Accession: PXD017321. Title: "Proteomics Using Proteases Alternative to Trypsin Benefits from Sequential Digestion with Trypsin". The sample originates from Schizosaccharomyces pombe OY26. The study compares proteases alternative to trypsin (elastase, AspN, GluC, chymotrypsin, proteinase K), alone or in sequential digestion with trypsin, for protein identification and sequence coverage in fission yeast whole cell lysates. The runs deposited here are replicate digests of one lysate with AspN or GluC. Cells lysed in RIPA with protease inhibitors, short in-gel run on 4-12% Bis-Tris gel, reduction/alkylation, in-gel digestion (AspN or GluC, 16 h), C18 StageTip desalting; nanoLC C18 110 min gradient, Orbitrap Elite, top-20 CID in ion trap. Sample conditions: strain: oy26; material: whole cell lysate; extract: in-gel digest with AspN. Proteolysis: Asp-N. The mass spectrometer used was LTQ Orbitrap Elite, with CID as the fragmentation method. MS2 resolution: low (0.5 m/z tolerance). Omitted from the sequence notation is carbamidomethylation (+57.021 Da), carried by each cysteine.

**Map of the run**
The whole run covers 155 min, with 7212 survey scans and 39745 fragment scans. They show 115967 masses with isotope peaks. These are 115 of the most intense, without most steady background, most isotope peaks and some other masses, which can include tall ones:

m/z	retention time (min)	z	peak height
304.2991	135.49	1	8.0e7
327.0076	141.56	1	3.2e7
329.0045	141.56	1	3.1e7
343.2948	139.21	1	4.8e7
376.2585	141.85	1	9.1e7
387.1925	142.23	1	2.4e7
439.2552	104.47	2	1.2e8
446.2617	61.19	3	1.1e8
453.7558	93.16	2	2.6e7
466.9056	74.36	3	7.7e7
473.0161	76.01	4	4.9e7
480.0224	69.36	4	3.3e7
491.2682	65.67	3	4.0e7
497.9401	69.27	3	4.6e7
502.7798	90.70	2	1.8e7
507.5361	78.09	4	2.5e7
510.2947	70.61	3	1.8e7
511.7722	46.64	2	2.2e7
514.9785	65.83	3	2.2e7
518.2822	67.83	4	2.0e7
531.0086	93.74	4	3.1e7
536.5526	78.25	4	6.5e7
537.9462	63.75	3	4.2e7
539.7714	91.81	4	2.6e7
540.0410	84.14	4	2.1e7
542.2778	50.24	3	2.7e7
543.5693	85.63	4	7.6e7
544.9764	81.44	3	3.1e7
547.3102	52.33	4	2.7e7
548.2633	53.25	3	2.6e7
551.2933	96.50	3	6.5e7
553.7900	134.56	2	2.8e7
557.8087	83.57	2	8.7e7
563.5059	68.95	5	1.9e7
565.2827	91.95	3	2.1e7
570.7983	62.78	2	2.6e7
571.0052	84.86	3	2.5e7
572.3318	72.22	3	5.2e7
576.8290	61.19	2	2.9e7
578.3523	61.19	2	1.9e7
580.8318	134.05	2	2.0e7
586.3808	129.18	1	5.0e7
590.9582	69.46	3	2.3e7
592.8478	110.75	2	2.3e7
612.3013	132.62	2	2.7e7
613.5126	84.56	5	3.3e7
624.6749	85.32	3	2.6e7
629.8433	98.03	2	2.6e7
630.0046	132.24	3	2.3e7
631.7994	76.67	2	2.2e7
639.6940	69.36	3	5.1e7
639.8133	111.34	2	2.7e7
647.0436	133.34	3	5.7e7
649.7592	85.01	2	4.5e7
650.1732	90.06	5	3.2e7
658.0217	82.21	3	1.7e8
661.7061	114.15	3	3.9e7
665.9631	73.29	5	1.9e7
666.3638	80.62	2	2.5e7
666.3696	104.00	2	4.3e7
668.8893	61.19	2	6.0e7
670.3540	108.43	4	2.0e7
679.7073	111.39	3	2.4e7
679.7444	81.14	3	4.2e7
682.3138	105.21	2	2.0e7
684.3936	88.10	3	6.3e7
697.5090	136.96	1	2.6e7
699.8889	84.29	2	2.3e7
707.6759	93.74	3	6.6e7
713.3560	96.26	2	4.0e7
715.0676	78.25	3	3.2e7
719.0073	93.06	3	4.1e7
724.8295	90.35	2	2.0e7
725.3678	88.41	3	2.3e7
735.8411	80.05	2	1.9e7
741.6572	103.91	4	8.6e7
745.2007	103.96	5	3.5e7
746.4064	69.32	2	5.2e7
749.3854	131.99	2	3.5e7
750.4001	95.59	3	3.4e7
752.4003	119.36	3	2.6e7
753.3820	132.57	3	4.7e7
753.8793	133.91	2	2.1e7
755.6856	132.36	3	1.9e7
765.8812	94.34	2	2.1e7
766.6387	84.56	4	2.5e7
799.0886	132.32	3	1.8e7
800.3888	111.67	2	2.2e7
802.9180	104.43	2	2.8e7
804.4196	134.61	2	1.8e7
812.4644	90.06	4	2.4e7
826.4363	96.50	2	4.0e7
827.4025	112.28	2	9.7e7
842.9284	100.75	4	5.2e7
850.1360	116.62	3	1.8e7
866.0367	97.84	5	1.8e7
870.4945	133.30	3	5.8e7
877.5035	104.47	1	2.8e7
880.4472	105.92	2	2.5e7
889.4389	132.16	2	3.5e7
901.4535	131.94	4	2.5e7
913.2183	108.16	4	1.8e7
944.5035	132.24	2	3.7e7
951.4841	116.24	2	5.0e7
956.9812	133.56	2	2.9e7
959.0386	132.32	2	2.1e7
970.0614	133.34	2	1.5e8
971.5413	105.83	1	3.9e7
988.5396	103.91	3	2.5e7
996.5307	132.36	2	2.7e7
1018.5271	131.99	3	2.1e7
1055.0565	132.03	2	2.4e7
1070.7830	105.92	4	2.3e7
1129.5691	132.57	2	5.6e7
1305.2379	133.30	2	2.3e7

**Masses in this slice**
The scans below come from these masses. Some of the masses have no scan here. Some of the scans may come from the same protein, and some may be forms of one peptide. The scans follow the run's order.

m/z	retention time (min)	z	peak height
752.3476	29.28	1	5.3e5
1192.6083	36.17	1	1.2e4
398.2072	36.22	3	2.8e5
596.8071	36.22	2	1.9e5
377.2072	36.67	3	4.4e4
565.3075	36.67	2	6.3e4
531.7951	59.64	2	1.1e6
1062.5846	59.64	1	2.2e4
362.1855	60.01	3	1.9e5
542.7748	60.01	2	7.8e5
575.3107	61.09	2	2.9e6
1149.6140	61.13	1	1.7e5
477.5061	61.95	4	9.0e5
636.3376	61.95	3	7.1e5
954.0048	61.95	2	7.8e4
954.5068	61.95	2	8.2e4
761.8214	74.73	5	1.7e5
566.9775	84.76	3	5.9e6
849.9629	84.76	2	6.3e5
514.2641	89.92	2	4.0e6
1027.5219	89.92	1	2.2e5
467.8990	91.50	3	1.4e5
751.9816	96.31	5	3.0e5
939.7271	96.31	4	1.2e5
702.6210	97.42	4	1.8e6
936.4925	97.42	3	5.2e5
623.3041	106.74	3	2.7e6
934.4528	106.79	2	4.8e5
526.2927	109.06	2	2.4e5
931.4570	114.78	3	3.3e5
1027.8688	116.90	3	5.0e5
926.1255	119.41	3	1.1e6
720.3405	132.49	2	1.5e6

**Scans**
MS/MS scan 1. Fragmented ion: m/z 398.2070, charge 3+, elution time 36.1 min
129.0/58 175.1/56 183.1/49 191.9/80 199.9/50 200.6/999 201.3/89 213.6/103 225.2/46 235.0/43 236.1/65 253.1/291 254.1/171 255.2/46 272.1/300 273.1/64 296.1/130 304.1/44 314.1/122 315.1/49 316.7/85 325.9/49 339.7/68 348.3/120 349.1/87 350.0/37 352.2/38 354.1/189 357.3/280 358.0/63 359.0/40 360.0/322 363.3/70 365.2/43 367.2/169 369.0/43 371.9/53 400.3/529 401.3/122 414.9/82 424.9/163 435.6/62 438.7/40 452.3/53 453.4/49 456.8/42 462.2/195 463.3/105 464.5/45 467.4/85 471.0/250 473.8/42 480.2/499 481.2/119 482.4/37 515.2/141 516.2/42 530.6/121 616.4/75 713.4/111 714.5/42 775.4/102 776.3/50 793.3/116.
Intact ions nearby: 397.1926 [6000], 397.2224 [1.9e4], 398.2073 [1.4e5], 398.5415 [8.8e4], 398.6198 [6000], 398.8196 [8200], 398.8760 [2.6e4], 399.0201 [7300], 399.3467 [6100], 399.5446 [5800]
Best hit: DHNIPTDPRK (0.99)
Protein: 3-isopropylmalate dehydratase (leu2, O14289)
Labelled peaks: y(3)^2+ (200.6), a(2) (225.2), b(2) (253.1), b(6)^2+ (339.7), y(6)-H2O^2+ (348.3), y(6)^2+ (357.3), y(9)^3+ (360.0), b(3) (367.2), y(3) (400.3), y(3) isotope (401.3), y(8)^2+ (471.0), b(4) (480.2), b(4) isotope (481.2), y(4) (515.2), y(4) isotope (516.2), y(5) (616.4), y(6) (713.4), y(6) isotope (714.5), b(7)-H2O (775.4), b(7)-H2O isotope (776.3), b(7) (793.3)

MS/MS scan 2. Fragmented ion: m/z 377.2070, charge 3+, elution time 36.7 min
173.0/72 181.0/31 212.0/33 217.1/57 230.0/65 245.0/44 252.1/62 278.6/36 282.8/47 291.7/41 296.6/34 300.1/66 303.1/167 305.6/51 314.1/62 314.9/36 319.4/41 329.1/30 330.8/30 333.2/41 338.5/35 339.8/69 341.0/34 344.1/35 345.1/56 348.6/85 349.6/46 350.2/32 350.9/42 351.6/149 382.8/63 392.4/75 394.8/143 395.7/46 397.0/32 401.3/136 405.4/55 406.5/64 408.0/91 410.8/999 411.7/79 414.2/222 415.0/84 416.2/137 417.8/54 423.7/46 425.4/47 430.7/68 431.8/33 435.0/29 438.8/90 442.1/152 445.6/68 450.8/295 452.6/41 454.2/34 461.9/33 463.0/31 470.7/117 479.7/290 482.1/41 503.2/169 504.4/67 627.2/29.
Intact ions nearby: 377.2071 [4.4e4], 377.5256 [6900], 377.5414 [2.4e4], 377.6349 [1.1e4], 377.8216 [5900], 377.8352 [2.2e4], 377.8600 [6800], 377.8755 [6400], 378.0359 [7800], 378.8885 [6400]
Best hit: DNVRAASIQR (0.99)
Protein: 3-isopropylmalate dehydratase (leu2, O14289)
Labelled peaks: b(2) (230.0), y(2) (303.1), b(3) (329.1), y(7)^2+ (401.3), b(8)^2+ (414.2), y(3) (416.2), y(8)^2+ (450.8), y(4) (503.2), y(4) isotope (504.4)

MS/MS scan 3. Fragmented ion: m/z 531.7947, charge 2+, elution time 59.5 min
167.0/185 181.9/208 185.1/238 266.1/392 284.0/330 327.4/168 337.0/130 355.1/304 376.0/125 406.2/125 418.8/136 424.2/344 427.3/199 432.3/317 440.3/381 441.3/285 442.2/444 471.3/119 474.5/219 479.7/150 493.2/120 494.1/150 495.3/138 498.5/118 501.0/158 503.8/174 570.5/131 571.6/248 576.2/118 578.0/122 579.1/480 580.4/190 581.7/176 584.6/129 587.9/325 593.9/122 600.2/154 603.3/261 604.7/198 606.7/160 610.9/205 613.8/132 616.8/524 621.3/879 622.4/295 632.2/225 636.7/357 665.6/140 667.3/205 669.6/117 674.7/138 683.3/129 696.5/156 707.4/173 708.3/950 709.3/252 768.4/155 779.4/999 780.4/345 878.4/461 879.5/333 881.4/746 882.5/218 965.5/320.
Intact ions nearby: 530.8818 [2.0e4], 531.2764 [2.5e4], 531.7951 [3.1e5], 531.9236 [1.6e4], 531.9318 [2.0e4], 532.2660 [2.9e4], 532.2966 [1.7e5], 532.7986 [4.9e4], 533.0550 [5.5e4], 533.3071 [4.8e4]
Best hit: PSVASPKTLY (0.99)
Protein: 3-isopropylmalate dehydratase (leu2, O14289)
Labelled peaks: b(2)-H2O (167.0), y(1) (181.9), b(2) (185.1), b(3)-H2O (266.1), b(3) (284.0), b(4)-H2O (337.0), b(4) (355.1), b(5) (442.2), y(5)-H2O (603.3), y(5) (621.3), y(5) isotope (622.4), b(7) (667.3), y(6) (708.3), y(6) isotope (709.3), b(8) (768.4), y(7) (779.4), y(7) isotope (780.4), y(8) (878.4), y(8) isotope (879.5), b(9) (881.4), b(9) isotope (882.5), y(9) (965.5)

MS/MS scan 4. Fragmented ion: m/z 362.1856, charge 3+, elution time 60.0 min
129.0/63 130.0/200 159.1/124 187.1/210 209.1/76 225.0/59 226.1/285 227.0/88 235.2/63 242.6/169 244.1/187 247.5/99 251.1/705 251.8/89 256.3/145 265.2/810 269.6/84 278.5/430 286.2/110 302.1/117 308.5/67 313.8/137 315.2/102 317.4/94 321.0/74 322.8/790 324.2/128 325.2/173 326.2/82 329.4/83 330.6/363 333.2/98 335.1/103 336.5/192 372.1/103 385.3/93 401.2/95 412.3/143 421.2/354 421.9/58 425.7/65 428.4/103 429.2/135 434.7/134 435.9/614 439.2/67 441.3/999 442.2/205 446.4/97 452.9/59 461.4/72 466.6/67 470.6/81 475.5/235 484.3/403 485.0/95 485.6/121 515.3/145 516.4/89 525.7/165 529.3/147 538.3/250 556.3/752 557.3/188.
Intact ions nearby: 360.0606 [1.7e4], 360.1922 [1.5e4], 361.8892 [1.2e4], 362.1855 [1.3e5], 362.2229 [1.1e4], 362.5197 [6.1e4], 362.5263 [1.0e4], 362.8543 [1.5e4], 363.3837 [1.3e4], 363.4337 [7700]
Best hit: DKVWDSHVV (0.99)
Protein: 3-isopropylmalate dehydratase (leu2, O14289)
Labelled peaks: immonium W (159.1), b(2)-H2O (226.1), b(2) (244.1), b(4)^2+ (265.2), y(5)^2+ (278.5), a(3) (315.2), b(5)^2+ (322.8), b(3)-H2O (325.2), y(7)^2+ (421.2), b(7)-H2O^2+ (425.7), b(7)^2+ (434.7), y(4) (441.3), y(4) isotope (442.2), b(8)^2+ (484.3), b(4) (529.3), y(5) (556.3), y(5) isotope (557.3)

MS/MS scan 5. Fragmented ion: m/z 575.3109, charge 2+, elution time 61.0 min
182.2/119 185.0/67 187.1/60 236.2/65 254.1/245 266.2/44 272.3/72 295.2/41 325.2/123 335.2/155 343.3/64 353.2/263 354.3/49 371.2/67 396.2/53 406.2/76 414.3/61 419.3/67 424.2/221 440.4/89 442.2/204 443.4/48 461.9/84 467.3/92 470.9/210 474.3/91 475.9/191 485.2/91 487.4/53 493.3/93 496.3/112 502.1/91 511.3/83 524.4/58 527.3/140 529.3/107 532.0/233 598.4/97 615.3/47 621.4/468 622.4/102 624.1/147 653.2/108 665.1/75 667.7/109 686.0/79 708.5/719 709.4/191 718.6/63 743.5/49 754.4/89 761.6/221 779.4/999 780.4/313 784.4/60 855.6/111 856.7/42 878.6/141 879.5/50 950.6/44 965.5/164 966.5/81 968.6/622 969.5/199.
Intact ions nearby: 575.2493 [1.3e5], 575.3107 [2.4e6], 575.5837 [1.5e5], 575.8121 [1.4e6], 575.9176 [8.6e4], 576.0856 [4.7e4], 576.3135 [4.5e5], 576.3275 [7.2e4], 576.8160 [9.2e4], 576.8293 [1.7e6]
Relative to scan 3, the neutral mass is about 87.03 Da heavier. The peaks in common include that scan's y(1), y(5), y(6), y(7), y(8) and y(9). Moved by the same mass: that scan's b(2) to 272.3 (b(3) here), b(3) to 371.2 (b(4) here), b(4) to 442.2 (b(5) here), b(5) to 529.3 (b(6) here), b(7) to 754.4 (b(8) here).
Best hit: SPSVASPKTLY (0.99)
Protein: 3-isopropylmalate dehydratase (leu2, O14289)
Labelled peaks: y(1) (182.2), b(2) (185.0), b(3)-H2O (254.1), b(3) (272.3), y(2) (295.2), a(4) (343.3), b(4)-H2O (353.2), b(4) (371.2), y(3) (396.2), a(5) (414.3), b(5)-H2O (424.2), b(5) (442.2), b(5) isotope (443.4), b(6)-H2O (511.3), y(4) (524.4), b(6) (529.3), y(10)^2+ (532.0), a(7) (598.4), y(5) (621.4), y(5) isotope (622.4), y(6) (708.5), y(6) isotope (709.4), b(8) (754.4), y(7) (779.4), y(7) isotope (780.4), b(9) (855.6), b(9) isotope (856.7), y(8) (878.6), y(8) isotope (879.5), b(10)-H2O (950.6), y(9) (965.5), y(9) isotope (966.5), b(10) (968.6), b(10) isotope (969.5)

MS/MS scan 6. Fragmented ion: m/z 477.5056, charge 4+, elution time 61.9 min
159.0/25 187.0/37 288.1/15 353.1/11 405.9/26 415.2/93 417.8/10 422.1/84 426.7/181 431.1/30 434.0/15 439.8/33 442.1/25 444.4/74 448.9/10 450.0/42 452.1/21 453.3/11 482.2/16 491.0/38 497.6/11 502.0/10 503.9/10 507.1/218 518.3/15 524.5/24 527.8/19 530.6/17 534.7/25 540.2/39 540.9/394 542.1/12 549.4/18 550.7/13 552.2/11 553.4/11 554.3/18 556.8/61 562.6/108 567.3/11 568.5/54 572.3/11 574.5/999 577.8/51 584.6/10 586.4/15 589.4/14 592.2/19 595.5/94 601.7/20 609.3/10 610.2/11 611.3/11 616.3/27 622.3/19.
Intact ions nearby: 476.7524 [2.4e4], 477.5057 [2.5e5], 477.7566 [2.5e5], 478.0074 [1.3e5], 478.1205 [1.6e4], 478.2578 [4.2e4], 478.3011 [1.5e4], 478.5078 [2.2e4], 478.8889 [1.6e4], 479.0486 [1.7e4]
Best hit: DATTFEYVKNRPLAPKG (0.99)
Protein: 3-isopropylmalate dehydratase (leu2, O14289)
Labelled peaks: y(11)^3+ (415.2), y(8)^2+ (426.7), y(9)^2+ (491.0), y(10)^2+ (540.2), y(15)^3+ (574.5)

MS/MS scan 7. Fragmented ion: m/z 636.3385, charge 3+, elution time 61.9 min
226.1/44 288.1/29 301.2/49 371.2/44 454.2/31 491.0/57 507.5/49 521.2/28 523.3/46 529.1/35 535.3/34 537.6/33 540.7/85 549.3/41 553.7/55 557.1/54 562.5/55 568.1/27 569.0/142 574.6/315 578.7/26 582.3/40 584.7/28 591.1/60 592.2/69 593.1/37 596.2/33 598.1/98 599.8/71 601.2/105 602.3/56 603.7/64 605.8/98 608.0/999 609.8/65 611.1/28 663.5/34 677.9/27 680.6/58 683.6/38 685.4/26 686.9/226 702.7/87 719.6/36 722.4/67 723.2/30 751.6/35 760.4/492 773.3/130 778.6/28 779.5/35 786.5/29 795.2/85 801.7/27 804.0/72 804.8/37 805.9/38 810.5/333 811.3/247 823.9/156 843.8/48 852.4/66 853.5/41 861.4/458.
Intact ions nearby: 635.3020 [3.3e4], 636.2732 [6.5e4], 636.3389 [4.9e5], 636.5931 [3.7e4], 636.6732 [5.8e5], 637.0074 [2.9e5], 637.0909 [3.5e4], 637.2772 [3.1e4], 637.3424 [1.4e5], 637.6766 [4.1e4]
Best hit: DATTFEYVKNRPLAPKG (0.99)
Protein: 3-isopropylmalate dehydratase (leu2, O14289)
Labelled peaks: b(3) (288.1), y(3) (301.2), y(10)^2+ or y(14)^3+ (540.7), y(15)^3+ (574.6), y(6) (582.3), y(16)^3+ (598.1), y(13)^2+ (760.4), y(14)^2+ (810.5), y(15)^2+ (861.4)

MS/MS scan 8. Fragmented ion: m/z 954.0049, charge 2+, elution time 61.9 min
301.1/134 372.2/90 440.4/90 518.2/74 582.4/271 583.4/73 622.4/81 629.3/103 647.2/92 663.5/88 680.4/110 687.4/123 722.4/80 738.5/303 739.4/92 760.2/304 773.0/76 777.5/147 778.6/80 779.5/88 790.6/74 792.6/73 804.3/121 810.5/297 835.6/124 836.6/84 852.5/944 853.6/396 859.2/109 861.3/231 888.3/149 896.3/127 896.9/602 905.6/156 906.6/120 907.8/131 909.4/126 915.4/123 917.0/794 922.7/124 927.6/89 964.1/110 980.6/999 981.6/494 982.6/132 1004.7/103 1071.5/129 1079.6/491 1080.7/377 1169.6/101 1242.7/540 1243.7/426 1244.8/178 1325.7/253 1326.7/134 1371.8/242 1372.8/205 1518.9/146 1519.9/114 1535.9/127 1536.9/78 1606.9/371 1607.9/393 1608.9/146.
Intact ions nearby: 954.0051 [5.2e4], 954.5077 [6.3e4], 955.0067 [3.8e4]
Same neutral mass as scan 7, in a different charge state and at about the same time. The peaks in common include that scan's y(3), y(6), y(13)^2+ and y(15)^2+.
Best hit: DATTFEYVKNRPLAPKG (0.99)
Protein: 3-isopropylmalate dehydratase (leu2, O14289)
Labelled peaks: y(3) (301.1), y(4) (372.2), b(5)-H2O (518.2), y(6) (582.4), y(6) isotope (583.4), b(6)-H2O (647.2), b(11)^2+ (663.5), y(7) (738.5), y(7) isotope (739.4), y(13)^2+ (760.2), y(14)^2+ or b(7)-H2O (810.5), y(8)-NH3 (835.6), y(8)-NH3 isotope (836.6), y(8) (852.5), y(8) isotope (853.6), y(15)^2+ (861.3), y(16)^2+ (896.9), b(8)-H2O (909.4), y(9) (980.6), y(9) isotope (981.6), y(10) (1079.6), y(10) isotope (1080.7), b(10) (1169.6), y(11) (1242.7), y(11) isotope (1243.7), b(11) (1325.7), b(11) isotope (1326.7), y(12) (1371.8), y(12) isotope (1372.8), y(13) (1518.9), y(13) isotope (1519.9), b(13) (1535.9), b(13) isotope (1536.9), b(14) (1606.9), b(14) isotope (1607.9)

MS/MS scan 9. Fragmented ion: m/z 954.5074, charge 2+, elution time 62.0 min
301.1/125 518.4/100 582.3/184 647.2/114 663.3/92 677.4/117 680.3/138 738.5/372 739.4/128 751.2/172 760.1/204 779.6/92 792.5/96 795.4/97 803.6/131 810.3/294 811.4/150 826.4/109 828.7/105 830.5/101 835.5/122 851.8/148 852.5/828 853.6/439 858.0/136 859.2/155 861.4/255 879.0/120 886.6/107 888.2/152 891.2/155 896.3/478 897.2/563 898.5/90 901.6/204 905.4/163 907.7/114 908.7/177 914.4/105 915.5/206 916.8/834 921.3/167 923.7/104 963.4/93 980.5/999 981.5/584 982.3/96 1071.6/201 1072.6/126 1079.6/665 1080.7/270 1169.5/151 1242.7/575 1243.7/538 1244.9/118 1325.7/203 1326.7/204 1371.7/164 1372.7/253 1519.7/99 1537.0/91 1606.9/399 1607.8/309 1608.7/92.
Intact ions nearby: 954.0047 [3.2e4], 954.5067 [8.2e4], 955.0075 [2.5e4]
Best hit: DATTFEYVKNRPLAPKG as its M+1 isotope (0.99)
Protein: 3-isopropylmalate dehydratase (leu2, O14289)
Labelled peaks: y(3) (301.1), y(6) (582.3), b(6)-H2O (647.2), b(11)^2+ (663.3), y(7) (738.5), y(7) isotope (739.4), y(13)^2+ (760.1), b(7)-H2O (810.3), b(7)-H2O isotope (811.4), y(8)-NH3 (835.5), y(8) (852.5), y(8) isotope (853.6), y(16)^2+ (896.3), y(9) (980.5), y(9) isotope (981.5), y(10) (1079.6), y(10) isotope (1080.7), b(10) (1169.5), y(11) (1242.7), y(11) isotope (1243.7), b(11) (1325.7), b(11) isotope (1326.7), y(12) (1371.7), b(14) (1606.9), b(14) isotope (1607.8)

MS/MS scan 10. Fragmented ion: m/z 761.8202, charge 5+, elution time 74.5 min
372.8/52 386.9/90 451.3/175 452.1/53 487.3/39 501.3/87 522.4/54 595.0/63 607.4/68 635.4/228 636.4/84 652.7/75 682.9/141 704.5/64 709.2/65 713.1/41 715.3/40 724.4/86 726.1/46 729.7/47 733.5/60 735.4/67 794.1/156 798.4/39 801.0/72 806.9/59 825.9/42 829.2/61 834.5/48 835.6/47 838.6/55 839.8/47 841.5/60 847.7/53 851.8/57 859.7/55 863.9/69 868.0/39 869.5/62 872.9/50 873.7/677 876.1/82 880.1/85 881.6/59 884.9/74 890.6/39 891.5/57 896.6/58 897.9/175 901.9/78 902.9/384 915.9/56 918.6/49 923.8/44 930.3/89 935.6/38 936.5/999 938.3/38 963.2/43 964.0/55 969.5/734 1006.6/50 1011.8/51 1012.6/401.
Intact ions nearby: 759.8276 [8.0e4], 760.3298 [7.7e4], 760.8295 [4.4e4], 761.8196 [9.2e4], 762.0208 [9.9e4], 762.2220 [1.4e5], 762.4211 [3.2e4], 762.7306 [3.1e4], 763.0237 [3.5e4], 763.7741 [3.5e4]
Best hit: DRHLIHEVTSPQAFEGLRTAGRKVRHPELALATV (0.90)
Protein: 3-isopropylmalate dehydratase (leu2, O14289)
Labelled peaks: b(6)^2+ (386.9), b(7)^2+ (451.3), b(4) (522.4), b(5) (635.4), b(5) isotope (636.4)

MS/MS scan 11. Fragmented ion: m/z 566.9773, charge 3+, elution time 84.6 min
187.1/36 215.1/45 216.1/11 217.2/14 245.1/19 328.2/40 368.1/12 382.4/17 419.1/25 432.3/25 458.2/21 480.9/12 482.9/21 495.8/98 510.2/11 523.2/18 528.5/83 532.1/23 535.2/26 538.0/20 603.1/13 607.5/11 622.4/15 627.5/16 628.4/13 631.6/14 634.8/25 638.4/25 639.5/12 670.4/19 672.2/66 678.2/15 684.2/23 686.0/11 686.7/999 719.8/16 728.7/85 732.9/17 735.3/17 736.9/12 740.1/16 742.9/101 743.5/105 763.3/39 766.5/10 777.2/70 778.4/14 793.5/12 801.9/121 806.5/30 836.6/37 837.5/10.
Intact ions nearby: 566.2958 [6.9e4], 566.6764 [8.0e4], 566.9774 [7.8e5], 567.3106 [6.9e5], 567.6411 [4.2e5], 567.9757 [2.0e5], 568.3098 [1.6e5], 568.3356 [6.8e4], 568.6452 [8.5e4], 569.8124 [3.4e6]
Best hit: DVIPINGNIPDPAHVK (0.90)
Protein: 3-isopropylmalate dehydratase (leu2, O14289)
Labelled peaks: a(2) (187.1), b(2) (215.1), b(3) (328.2), y(9)^2+ or y(14)^3+ (495.8), y(15)^3+ (528.5), y(13)^2+ (686.7), y(14)^2+ (742.9), y(7) (763.3)

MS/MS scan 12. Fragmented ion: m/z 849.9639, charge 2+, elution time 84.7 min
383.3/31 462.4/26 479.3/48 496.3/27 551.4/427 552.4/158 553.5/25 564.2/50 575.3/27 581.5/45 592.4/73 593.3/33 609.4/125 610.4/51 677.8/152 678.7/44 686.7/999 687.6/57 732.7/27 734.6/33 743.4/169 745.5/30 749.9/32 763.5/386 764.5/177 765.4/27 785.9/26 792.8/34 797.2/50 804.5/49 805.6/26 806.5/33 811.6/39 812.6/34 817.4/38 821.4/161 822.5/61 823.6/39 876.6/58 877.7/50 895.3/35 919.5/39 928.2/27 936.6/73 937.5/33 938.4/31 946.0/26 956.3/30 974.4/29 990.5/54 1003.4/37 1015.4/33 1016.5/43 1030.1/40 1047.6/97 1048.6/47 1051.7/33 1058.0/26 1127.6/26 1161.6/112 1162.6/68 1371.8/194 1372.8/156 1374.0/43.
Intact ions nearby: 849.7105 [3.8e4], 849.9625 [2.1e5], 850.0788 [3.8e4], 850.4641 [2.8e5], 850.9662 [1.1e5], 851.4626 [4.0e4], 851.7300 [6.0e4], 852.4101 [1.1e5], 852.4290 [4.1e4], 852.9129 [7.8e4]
Same neutral mass as scan 11, in a different charge state and at about the same time. Shared peaks include scan 11's y(7), y(13)^2+ and y(14)^2+.
Best hit: DVIPINGNIPDPAHVK (0.99)
Protein: 3-isopropylmalate dehydratase (leu2, O14289)
Labelled peaks: y(3) (383.3), y(5) (551.4), y(5) isotope (552.4), y(13)^2+ (686.7), y(14)^2+ (743.4), y(7)-H2O (745.5), y(7) (763.5), y(7) isotope (764.5), b(8)-NH3 (806.5), y(8) (876.6), b(9)-NH3 (919.5), b(9) (936.6), b(9) isotope (937.5), y(9) (990.5), y(10) (1047.6), y(10) isotope (1048.6), y(11) (1161.6), y(11) isotope (1162.6), y(13) (1371.8), y(13) isotope (1372.8)

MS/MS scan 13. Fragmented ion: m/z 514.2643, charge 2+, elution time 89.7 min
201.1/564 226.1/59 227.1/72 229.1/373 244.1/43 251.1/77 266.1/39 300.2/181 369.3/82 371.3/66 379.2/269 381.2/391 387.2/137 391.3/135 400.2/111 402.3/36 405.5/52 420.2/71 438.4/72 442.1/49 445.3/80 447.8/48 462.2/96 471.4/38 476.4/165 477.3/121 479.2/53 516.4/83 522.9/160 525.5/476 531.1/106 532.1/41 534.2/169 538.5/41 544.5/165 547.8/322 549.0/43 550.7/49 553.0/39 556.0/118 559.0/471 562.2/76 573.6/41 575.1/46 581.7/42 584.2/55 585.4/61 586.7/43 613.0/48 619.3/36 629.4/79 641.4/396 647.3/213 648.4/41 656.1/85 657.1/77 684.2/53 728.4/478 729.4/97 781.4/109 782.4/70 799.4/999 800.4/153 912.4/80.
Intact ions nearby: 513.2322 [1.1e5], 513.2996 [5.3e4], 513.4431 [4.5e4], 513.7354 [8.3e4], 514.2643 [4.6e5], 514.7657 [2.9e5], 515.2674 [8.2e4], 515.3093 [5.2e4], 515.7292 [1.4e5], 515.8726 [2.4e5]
Best hit: DIASFIHQP (0.99)
Protein: 3-isopropylmalate dehydratase (leu2, O14289)
Labelled peaks: a(2) (201.1), y(2)-H2O (226.1), y(2)-NH3 (227.1), b(2) (229.1), y(2) (244.1), b(3) (300.2), b(4)-H2O (369.3), y(3) (381.2), b(4) (387.2), y(7)-H2O^2+ (391.3), y(7)^2+ (400.2), b(5) (534.2), a(6) (619.3), b(6)-H2O (629.4), y(5) (641.4), b(6) (647.3), b(6) isotope (648.4), y(6) (728.4), y(6) isotope (729.4), y(7)-H2O (781.4), y(7) (799.4), y(7) isotope (800.4), b(8) or y(8) (912.4)

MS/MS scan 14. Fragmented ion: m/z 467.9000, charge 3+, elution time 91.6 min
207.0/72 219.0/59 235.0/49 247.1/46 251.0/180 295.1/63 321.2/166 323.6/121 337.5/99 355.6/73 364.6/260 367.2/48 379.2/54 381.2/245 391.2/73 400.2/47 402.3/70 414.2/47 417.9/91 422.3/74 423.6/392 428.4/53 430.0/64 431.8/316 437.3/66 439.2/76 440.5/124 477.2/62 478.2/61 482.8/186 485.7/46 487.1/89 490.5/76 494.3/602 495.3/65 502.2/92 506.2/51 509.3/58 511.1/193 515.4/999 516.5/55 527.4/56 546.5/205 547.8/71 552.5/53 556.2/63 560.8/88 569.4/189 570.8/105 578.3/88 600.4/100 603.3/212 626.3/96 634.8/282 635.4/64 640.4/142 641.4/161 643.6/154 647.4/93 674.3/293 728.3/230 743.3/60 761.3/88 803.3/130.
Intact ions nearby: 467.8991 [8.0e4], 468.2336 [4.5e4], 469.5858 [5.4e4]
Relative to scan 13, this peptide measures about 374.16 Da heavier. Recurring here: that scan's y(3), y(5), y(6) and y(7)^2+. Moved by the same mass: that scan's b(2) to 603.3 (b(5) here), b(3) to 674.3 (b(6) here), b(4) to 761.3 (b(7) here).
Best hit: DMKDIASFIHQP (0.99)
Protein: 3-isopropylmalate dehydratase (leu2, O14289)
Labelled peaks: a(2) (219.0), b(2) (247.1), y(5)^2+ (321.2), y(6)^2+ (364.6), y(3) (381.2), y(7)^2+ (400.2), y(4)-NH3 (477.2), y(4) (494.3), y(4) isotope (495.3), b(9)-H2O^2+ (502.2), b(9)^2+ (511.1), b(10)-H2O^2+ (570.8), y(10)^2+ (578.3), b(5) (603.3), b(11)-H2O^2+ or y(11)-H2O^2+ (634.8), y(5) (641.4), b(6) (674.3), y(6) (728.3), b(7) (761.3)

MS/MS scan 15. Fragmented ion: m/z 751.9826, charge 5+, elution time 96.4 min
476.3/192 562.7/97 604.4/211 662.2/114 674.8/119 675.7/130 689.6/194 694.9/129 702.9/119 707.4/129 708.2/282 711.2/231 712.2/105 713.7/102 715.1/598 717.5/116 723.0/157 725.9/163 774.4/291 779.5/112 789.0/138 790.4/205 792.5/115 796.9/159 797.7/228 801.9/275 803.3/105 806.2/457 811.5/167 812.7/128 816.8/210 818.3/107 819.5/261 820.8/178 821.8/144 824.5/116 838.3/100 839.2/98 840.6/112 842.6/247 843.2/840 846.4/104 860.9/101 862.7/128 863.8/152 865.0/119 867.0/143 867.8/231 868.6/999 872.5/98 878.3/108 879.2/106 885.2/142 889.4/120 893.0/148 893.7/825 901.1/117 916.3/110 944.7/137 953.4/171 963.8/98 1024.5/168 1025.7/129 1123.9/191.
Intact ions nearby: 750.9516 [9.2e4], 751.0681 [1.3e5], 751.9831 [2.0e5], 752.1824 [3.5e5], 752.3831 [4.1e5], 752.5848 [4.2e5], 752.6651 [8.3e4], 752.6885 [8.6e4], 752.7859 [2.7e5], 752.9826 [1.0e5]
Best hit: DATTFEYVKNRPLAPKGDDWEQAVAYWKTLRS (0.99)
Protein: 3-isopropylmalate dehydratase (leu2, O14289)
Labelled peaks: y(4) (476.3), y(5) (604.4), y(6) (790.4), y(7) (953.4), y(8) (1024.5), y(8) isotope (1025.7)

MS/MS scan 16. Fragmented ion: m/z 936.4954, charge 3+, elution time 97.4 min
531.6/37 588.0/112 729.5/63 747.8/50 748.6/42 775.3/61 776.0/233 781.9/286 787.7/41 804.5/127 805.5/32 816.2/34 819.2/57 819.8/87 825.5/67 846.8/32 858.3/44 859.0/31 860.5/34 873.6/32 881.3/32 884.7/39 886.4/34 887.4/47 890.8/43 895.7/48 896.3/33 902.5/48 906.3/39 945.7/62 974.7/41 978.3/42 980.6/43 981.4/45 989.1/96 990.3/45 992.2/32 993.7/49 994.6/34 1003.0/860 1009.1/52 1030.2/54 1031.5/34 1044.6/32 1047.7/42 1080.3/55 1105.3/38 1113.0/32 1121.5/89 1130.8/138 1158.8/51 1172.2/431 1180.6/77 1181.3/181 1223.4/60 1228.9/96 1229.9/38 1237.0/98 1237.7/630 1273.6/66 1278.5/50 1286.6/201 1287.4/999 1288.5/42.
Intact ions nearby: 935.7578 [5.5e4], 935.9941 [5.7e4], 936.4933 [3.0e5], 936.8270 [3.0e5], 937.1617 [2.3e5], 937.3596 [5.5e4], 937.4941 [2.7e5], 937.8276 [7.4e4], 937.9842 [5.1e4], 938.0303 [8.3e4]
Best hit: DRRQGIVHVIGPEQGFTLPGTTLVCG (0.90)
Protein: 3-isopropylmalate dehydratase (leu2, O14289)
Labelled peaks: b(10)^2+ (588.0), b(13)^2+ (729.5), y(8) (804.5), y(8) isotope (805.5), b(7) (825.5), b(16)^2+ (895.7), y(19)^2+ (992.2), b(18)^2+ (1003.0), b(9)-NH3 (1044.6), b(21)-NH3^2+ or b(21)-H2O^2+ (1121.5), b(23)^2+ (1237.0), b(24)^2+ (1286.6)

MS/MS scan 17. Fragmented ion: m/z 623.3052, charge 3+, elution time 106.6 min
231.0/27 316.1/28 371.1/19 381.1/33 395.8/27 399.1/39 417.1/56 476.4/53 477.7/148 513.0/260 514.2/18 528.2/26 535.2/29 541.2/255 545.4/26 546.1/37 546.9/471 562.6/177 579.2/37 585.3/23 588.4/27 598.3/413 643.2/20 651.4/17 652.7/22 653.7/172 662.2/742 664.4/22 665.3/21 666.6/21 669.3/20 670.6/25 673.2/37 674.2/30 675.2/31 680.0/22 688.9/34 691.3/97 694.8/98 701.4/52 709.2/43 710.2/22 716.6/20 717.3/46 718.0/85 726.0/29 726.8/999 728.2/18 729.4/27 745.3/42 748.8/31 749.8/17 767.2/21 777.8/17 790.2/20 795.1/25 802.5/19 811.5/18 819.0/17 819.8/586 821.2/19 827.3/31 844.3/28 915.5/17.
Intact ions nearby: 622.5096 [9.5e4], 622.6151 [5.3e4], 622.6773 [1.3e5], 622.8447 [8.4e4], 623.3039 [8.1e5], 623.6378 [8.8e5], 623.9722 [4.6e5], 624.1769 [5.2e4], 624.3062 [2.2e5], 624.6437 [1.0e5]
Best hit: DDWEQAVAYWKTLRS (0.99)
Protein: 3-isopropylmalate dehydratase (leu2, O14289)
Labelled peaks: b(2) (231.0), b(3) (417.1), y(4) (476.4), y(7)^2+ (477.7), y(8)^2+ (513.0), b(4)-H2O (528.2), b(4) (546.1), y(13)^3+ (546.9), y(9)^2+ (562.6), y(10)^2+ (598.3), y(11)-NH3^2+ (653.7), y(11)^2+ (662.2), y(12)^2+ (726.8), b(6) (745.3), y(13)^2+ (819.8), b(7) (844.3), b(8) (915.5)

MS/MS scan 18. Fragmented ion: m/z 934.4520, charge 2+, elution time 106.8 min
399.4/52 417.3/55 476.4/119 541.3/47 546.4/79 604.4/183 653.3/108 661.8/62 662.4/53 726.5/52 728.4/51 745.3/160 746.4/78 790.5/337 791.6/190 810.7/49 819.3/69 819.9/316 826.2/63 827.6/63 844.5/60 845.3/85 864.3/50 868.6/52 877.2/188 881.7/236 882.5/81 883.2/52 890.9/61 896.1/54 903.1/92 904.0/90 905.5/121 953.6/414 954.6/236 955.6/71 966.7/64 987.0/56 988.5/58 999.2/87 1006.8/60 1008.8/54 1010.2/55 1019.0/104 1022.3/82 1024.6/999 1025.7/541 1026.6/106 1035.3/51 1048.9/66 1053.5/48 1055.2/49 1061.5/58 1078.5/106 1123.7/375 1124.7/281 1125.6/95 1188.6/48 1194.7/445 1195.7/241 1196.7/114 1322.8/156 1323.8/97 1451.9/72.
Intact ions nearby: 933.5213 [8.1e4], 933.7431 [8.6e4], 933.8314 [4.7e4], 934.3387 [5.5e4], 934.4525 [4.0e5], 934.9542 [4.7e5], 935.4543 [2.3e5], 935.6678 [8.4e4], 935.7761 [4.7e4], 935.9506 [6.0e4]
The same neutral mass as scan 17, in a different charge state and at about the same time. Shared peaks include scan 17's b(3), b(4), b(6), b(7), y(4) and y(12)^2+.
Best hit: DDWEQAVAYWKTLRS (0.99)
Protein: 3-isopropylmalate dehydratase (leu2, O14289)
Labelled peaks: b(3) (417.3), y(4) (476.4), b(4) (546.4), y(5) (604.4), y(12)^2+ (726.5), b(6)-NH3 (728.4), b(6) (745.3), b(6) isotope (746.4), y(6) (790.5), y(6) isotope (791.6), b(7) (844.5), y(14)^2+ (877.2), y(7) (953.6), y(7) isotope (954.6), y(8) (1024.6), y(8) isotope (1025.7), b(9)-NH3 (1061.5), b(9) (1078.5), y(9) (1123.7), y(9) isotope (1124.7), y(10) (1194.7), y(10) isotope (1195.7), y(11) (1322.8), y(11) isotope (1323.8), y(12) (1451.9)

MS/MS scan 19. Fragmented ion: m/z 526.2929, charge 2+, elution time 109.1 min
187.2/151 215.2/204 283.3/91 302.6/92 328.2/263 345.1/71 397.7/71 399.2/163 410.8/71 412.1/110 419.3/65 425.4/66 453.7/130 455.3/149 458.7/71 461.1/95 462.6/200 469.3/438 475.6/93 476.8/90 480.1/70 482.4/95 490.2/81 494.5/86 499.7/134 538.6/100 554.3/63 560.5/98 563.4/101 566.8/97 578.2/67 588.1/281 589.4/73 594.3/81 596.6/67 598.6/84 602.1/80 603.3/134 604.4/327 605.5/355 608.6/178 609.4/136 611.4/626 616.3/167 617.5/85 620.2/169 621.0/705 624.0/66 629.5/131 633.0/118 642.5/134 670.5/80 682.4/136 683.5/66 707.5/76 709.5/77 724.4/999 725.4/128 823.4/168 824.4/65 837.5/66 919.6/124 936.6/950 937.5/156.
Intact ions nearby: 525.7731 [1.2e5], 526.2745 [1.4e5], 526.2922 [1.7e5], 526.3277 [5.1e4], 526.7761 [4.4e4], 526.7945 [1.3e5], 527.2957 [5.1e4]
Best hit: DVIPINGNIP (0.85) or VDIPINGNIP (0.10)
The order of two neighbouring residues is in doubt.
Protein: 3-isopropylmalate dehydratase (leu2, O14289)
Labelled peaks, taking the likeliest candidate: b(2) (215.2), b(3) (328.2), b(4) (425.4), y(7)-NH3 (707.5), b(7) (709.5), y(7) (724.4), y(7) isotope (725.4), b(8) (823.4), b(8) isotope (824.4), y(8) (837.5), y(9)-NH3 or b(9)-NH3 (919.6), y(9) (936.6), y(9) isotope (937.5)

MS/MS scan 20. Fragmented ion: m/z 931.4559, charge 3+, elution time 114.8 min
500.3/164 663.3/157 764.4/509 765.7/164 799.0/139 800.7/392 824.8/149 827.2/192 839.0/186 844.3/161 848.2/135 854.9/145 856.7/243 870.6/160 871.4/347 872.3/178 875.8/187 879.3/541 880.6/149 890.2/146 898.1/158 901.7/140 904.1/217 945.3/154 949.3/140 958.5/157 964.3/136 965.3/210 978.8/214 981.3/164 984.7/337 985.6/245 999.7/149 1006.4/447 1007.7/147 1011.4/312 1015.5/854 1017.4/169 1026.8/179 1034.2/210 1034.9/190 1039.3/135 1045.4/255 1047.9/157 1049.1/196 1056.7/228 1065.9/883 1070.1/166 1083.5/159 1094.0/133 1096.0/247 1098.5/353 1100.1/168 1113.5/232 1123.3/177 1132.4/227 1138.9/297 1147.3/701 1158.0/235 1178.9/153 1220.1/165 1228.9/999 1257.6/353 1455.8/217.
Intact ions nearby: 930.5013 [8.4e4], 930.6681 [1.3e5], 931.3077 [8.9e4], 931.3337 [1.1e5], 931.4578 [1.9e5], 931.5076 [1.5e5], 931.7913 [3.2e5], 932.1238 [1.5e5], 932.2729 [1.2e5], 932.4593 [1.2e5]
Best hit: DSRTQVLALENNIKEFGLTYYGM[Oxidation]N (0.90)
Protein: 3-isopropylmalate dehydratase (leu2, O14289)
Labelled peaks: y(4) (500.3), y(5) (663.3), y(6) (764.4), b(15)^2+ (856.7), b(8) (871.4), b(8) isotope (872.3), b(17)^2+ (958.5), b(9) (984.7), b(9) isotope (985.6), b(18)^2+ (1015.5), b(19)-H2O^2+ (1056.7), b(19)^2+ (1065.9), b(10) (1113.5), b(20)^2+ (1147.3), b(21)^2+ (1228.9), b(22)^2+ (1257.6)

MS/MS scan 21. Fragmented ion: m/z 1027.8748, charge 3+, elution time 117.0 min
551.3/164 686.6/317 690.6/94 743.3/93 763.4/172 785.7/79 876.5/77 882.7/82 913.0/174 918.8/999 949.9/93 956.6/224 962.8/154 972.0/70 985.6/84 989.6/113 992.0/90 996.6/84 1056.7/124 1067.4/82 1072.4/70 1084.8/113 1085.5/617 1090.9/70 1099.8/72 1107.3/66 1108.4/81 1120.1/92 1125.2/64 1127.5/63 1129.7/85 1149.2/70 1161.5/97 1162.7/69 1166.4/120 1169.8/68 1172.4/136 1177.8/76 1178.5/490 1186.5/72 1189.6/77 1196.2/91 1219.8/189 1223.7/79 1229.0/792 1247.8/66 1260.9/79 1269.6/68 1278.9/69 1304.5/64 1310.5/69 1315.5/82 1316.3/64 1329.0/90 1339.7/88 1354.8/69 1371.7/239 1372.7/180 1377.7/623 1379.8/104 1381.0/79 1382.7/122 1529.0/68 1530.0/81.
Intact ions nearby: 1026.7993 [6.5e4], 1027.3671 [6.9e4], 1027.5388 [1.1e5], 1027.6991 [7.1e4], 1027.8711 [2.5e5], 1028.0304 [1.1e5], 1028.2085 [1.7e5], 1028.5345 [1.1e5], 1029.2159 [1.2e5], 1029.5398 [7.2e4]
Compared with scan 12, this peptide measures about 1382.69 Da heavier. Shared peaks include scan 12's y(5), y(7), y(8) and y(14)^2+. Moved by the same mass, divided by the ion's charge: that scan's y(13)^2+ to 1377.7 (y(26)^2+ here).
Best hit: DVLPTVTWGTSPQDVIPIN[Deamidated]GNIPDPAHVK (0.65) or DVLPTVTWGTSPQDVIPINGN[Deamidated]IPDPAHVK (0.15) or DVLPTVTWGTSPQDVIPINGNIPDPAHVK as its M+1 isotope (0.10)
The 1 Da shift has two readings: isotope or deamidation.
Protein: 3-isopropylmalate dehydratase (leu2, O14289)
Labelled peaks, taking the likeliest candidate: y(5) (551.3), y(14)^2+ (743.3), y(7) (763.4), y(8) (876.5), y(26)^3+ (918.8), y(27)^3+ (956.6), y(28)^3+ (989.6), y(21)^2+ (1085.5), a(11) (1129.7), y(22)^2+ (1178.5), y(23)^2+ (1229.0), y(24)^2+ (1278.9), y(26)^2+ (1377.7), b(13) (1382.7)

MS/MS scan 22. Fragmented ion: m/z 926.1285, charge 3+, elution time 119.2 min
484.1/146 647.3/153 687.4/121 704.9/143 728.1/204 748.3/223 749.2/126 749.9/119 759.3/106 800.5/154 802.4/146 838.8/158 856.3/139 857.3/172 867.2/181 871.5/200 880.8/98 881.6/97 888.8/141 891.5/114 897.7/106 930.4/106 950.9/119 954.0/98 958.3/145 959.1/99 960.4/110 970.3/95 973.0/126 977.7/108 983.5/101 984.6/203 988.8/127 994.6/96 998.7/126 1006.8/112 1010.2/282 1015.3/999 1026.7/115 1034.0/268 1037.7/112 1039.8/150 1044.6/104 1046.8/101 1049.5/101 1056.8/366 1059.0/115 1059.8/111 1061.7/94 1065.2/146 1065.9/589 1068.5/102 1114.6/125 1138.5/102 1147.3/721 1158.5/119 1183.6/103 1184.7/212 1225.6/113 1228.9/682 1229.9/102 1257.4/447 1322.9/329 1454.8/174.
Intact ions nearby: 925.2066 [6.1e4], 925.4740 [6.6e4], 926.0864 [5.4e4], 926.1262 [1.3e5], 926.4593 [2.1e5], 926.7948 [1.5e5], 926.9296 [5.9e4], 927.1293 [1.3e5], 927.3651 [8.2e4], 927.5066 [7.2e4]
Against scan 20, the neutral mass is about 15.98 Da lighter. Shared peaks include that scan's b(8), b(9), b(18)^2+, b(19)^2+, b(20)^2+, b(21)^2+ and b(22)^2+. Shifted by that mass: that scan's y(4) to 484.1, y(5) to 647.3, y(6) to 748.3.
Best hit: DSRTQVLALENNIKEFGLTYYGMN (0.99)
Protein: 3-isopropylmalate dehydratase (leu2, O14289)
Labelled peaks: y(4) (484.1), y(5) (647.3), b(6) (687.4), b(13)^2+ (728.1), y(6) (748.3), y(6) isotope (749.2), b(7) (800.5), b(8) (871.5), b(16)^2+ (930.4), b(9) (984.6), b(18)^2+ (1015.3), b(19)-H2O^2+ (1056.8), b(19)^2+ (1065.9), b(20)^2+ (1147.3), b(21)^2+ (1228.9), b(22)^2+ (1257.4), b(23)^2+ or y(11) (1322.9), b(13) (1454.8)

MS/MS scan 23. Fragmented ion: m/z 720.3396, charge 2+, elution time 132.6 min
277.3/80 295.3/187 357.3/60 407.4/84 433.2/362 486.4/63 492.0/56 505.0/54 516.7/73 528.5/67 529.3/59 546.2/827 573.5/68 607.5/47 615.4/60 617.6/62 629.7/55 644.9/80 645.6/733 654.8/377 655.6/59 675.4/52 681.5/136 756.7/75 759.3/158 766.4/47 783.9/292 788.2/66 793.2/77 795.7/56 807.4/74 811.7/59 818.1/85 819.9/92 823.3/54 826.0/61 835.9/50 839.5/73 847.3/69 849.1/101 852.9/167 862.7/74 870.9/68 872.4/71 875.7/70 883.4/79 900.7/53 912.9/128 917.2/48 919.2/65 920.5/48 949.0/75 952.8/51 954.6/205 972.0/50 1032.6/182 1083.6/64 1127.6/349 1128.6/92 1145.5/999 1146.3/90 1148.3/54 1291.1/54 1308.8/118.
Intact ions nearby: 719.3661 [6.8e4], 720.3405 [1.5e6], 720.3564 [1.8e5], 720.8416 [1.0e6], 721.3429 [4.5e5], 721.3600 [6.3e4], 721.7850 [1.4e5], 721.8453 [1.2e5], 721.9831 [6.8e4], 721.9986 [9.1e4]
Best hit: DLQEDGTCLLYI (0.99)
Protein: 3-isopropylmalate dehydratase (leu2, O14289)
Labelled peaks: y(2)-H2O (277.3), y(2) (295.3), b(3) (357.3), b(4) (486.4), a(5) (573.5), y(5) (681.5), b(7) (759.3), y(7) (839.5), y(8) (954.6), b(9) (1032.6), y(9) (1083.6), b(10)-H2O (1127.6), b(10) (1145.5), b(10) isotope (1146.3), b(11) (1308.8)

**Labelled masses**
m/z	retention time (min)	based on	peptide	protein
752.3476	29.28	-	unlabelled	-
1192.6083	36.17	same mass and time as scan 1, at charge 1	DHNIPTDPRK	leu2
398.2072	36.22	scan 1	DHNIPTDPRK	leu2
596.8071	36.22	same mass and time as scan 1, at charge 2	DHNIPTDPRK	leu2
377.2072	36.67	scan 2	DNVRAASIQR	leu2
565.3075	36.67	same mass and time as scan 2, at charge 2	DNVRAASIQR	leu2
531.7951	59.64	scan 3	PSVASPKTLY	leu2
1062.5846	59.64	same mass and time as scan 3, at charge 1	PSVASPKTLY	leu2
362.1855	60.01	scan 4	DKVWDSHVV	leu2
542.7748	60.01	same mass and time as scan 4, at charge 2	DKVWDSHVV	leu2
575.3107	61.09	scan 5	SPSVASPKTLY	leu2
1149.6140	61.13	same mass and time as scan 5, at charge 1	SPSVASPKTLY	leu2
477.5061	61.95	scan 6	DATTFEYVKNRPLAPKG	leu2
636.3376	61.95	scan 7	DATTFEYVKNRPLAPKG	leu2
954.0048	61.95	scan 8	DATTFEYVKNRPLAPKG	leu2
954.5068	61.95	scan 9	DATTFEYVKNRPLAPKG as its M+1 isotope	leu2
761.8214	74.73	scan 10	DRHLIHEVTSPQAFEGLRTAGRKVRHPELALATV	leu2
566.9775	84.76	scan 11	DVIPINGNIPDPAHVK	leu2
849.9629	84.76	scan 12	DVIPINGNIPDPAHVK	leu2
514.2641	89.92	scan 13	DIASFIHQP	leu2
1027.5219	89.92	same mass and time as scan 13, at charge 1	DIASFIHQP	leu2
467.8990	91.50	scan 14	DMKDIASFIHQP	leu2
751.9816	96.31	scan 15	DATTFEYVKNRPLAPKGDDWEQAVAYWKTLRS	leu2
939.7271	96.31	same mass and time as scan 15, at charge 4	DATTFEYVKNRPLAPKGDDWEQAVAYWKTLRS	leu2
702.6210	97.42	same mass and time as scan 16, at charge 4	DRRQGIVHVIGPEQGFTLPGTTLVCG	leu2
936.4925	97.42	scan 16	DRRQGIVHVIGPEQGFTLPGTTLVCG	leu2
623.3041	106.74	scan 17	DDWEQAVAYWKTLRS	leu2
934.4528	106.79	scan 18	DDWEQAVAYWKTLRS	leu2
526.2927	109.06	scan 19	DVIPINGNIP	leu2
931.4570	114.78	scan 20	DSRTQVLALENNIKEFGLTYYGM[Oxidation]N	leu2
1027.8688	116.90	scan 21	DVLPTVTWGTSPQDVIPIN[Deamidated]GNIPDPAHVK (uncertain)	leu2
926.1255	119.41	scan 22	DSRTQVLALENNIKEFGLTYYGMN	leu2
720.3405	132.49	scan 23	DLQEDGTCLLYI	leu2

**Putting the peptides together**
- Scans 1, 2, 3, 4, 5, 6, 7, 8, 9, 10, 11, 12, 13, 14, 15, 16, 17, 18, 19, 20, 21, 22 and 23: 17 peptides of 3-isopropylmalate dehydratase (leu2, O14289). These scans cover residues 2-139, 248-279 and 295-333 of its 758 residues.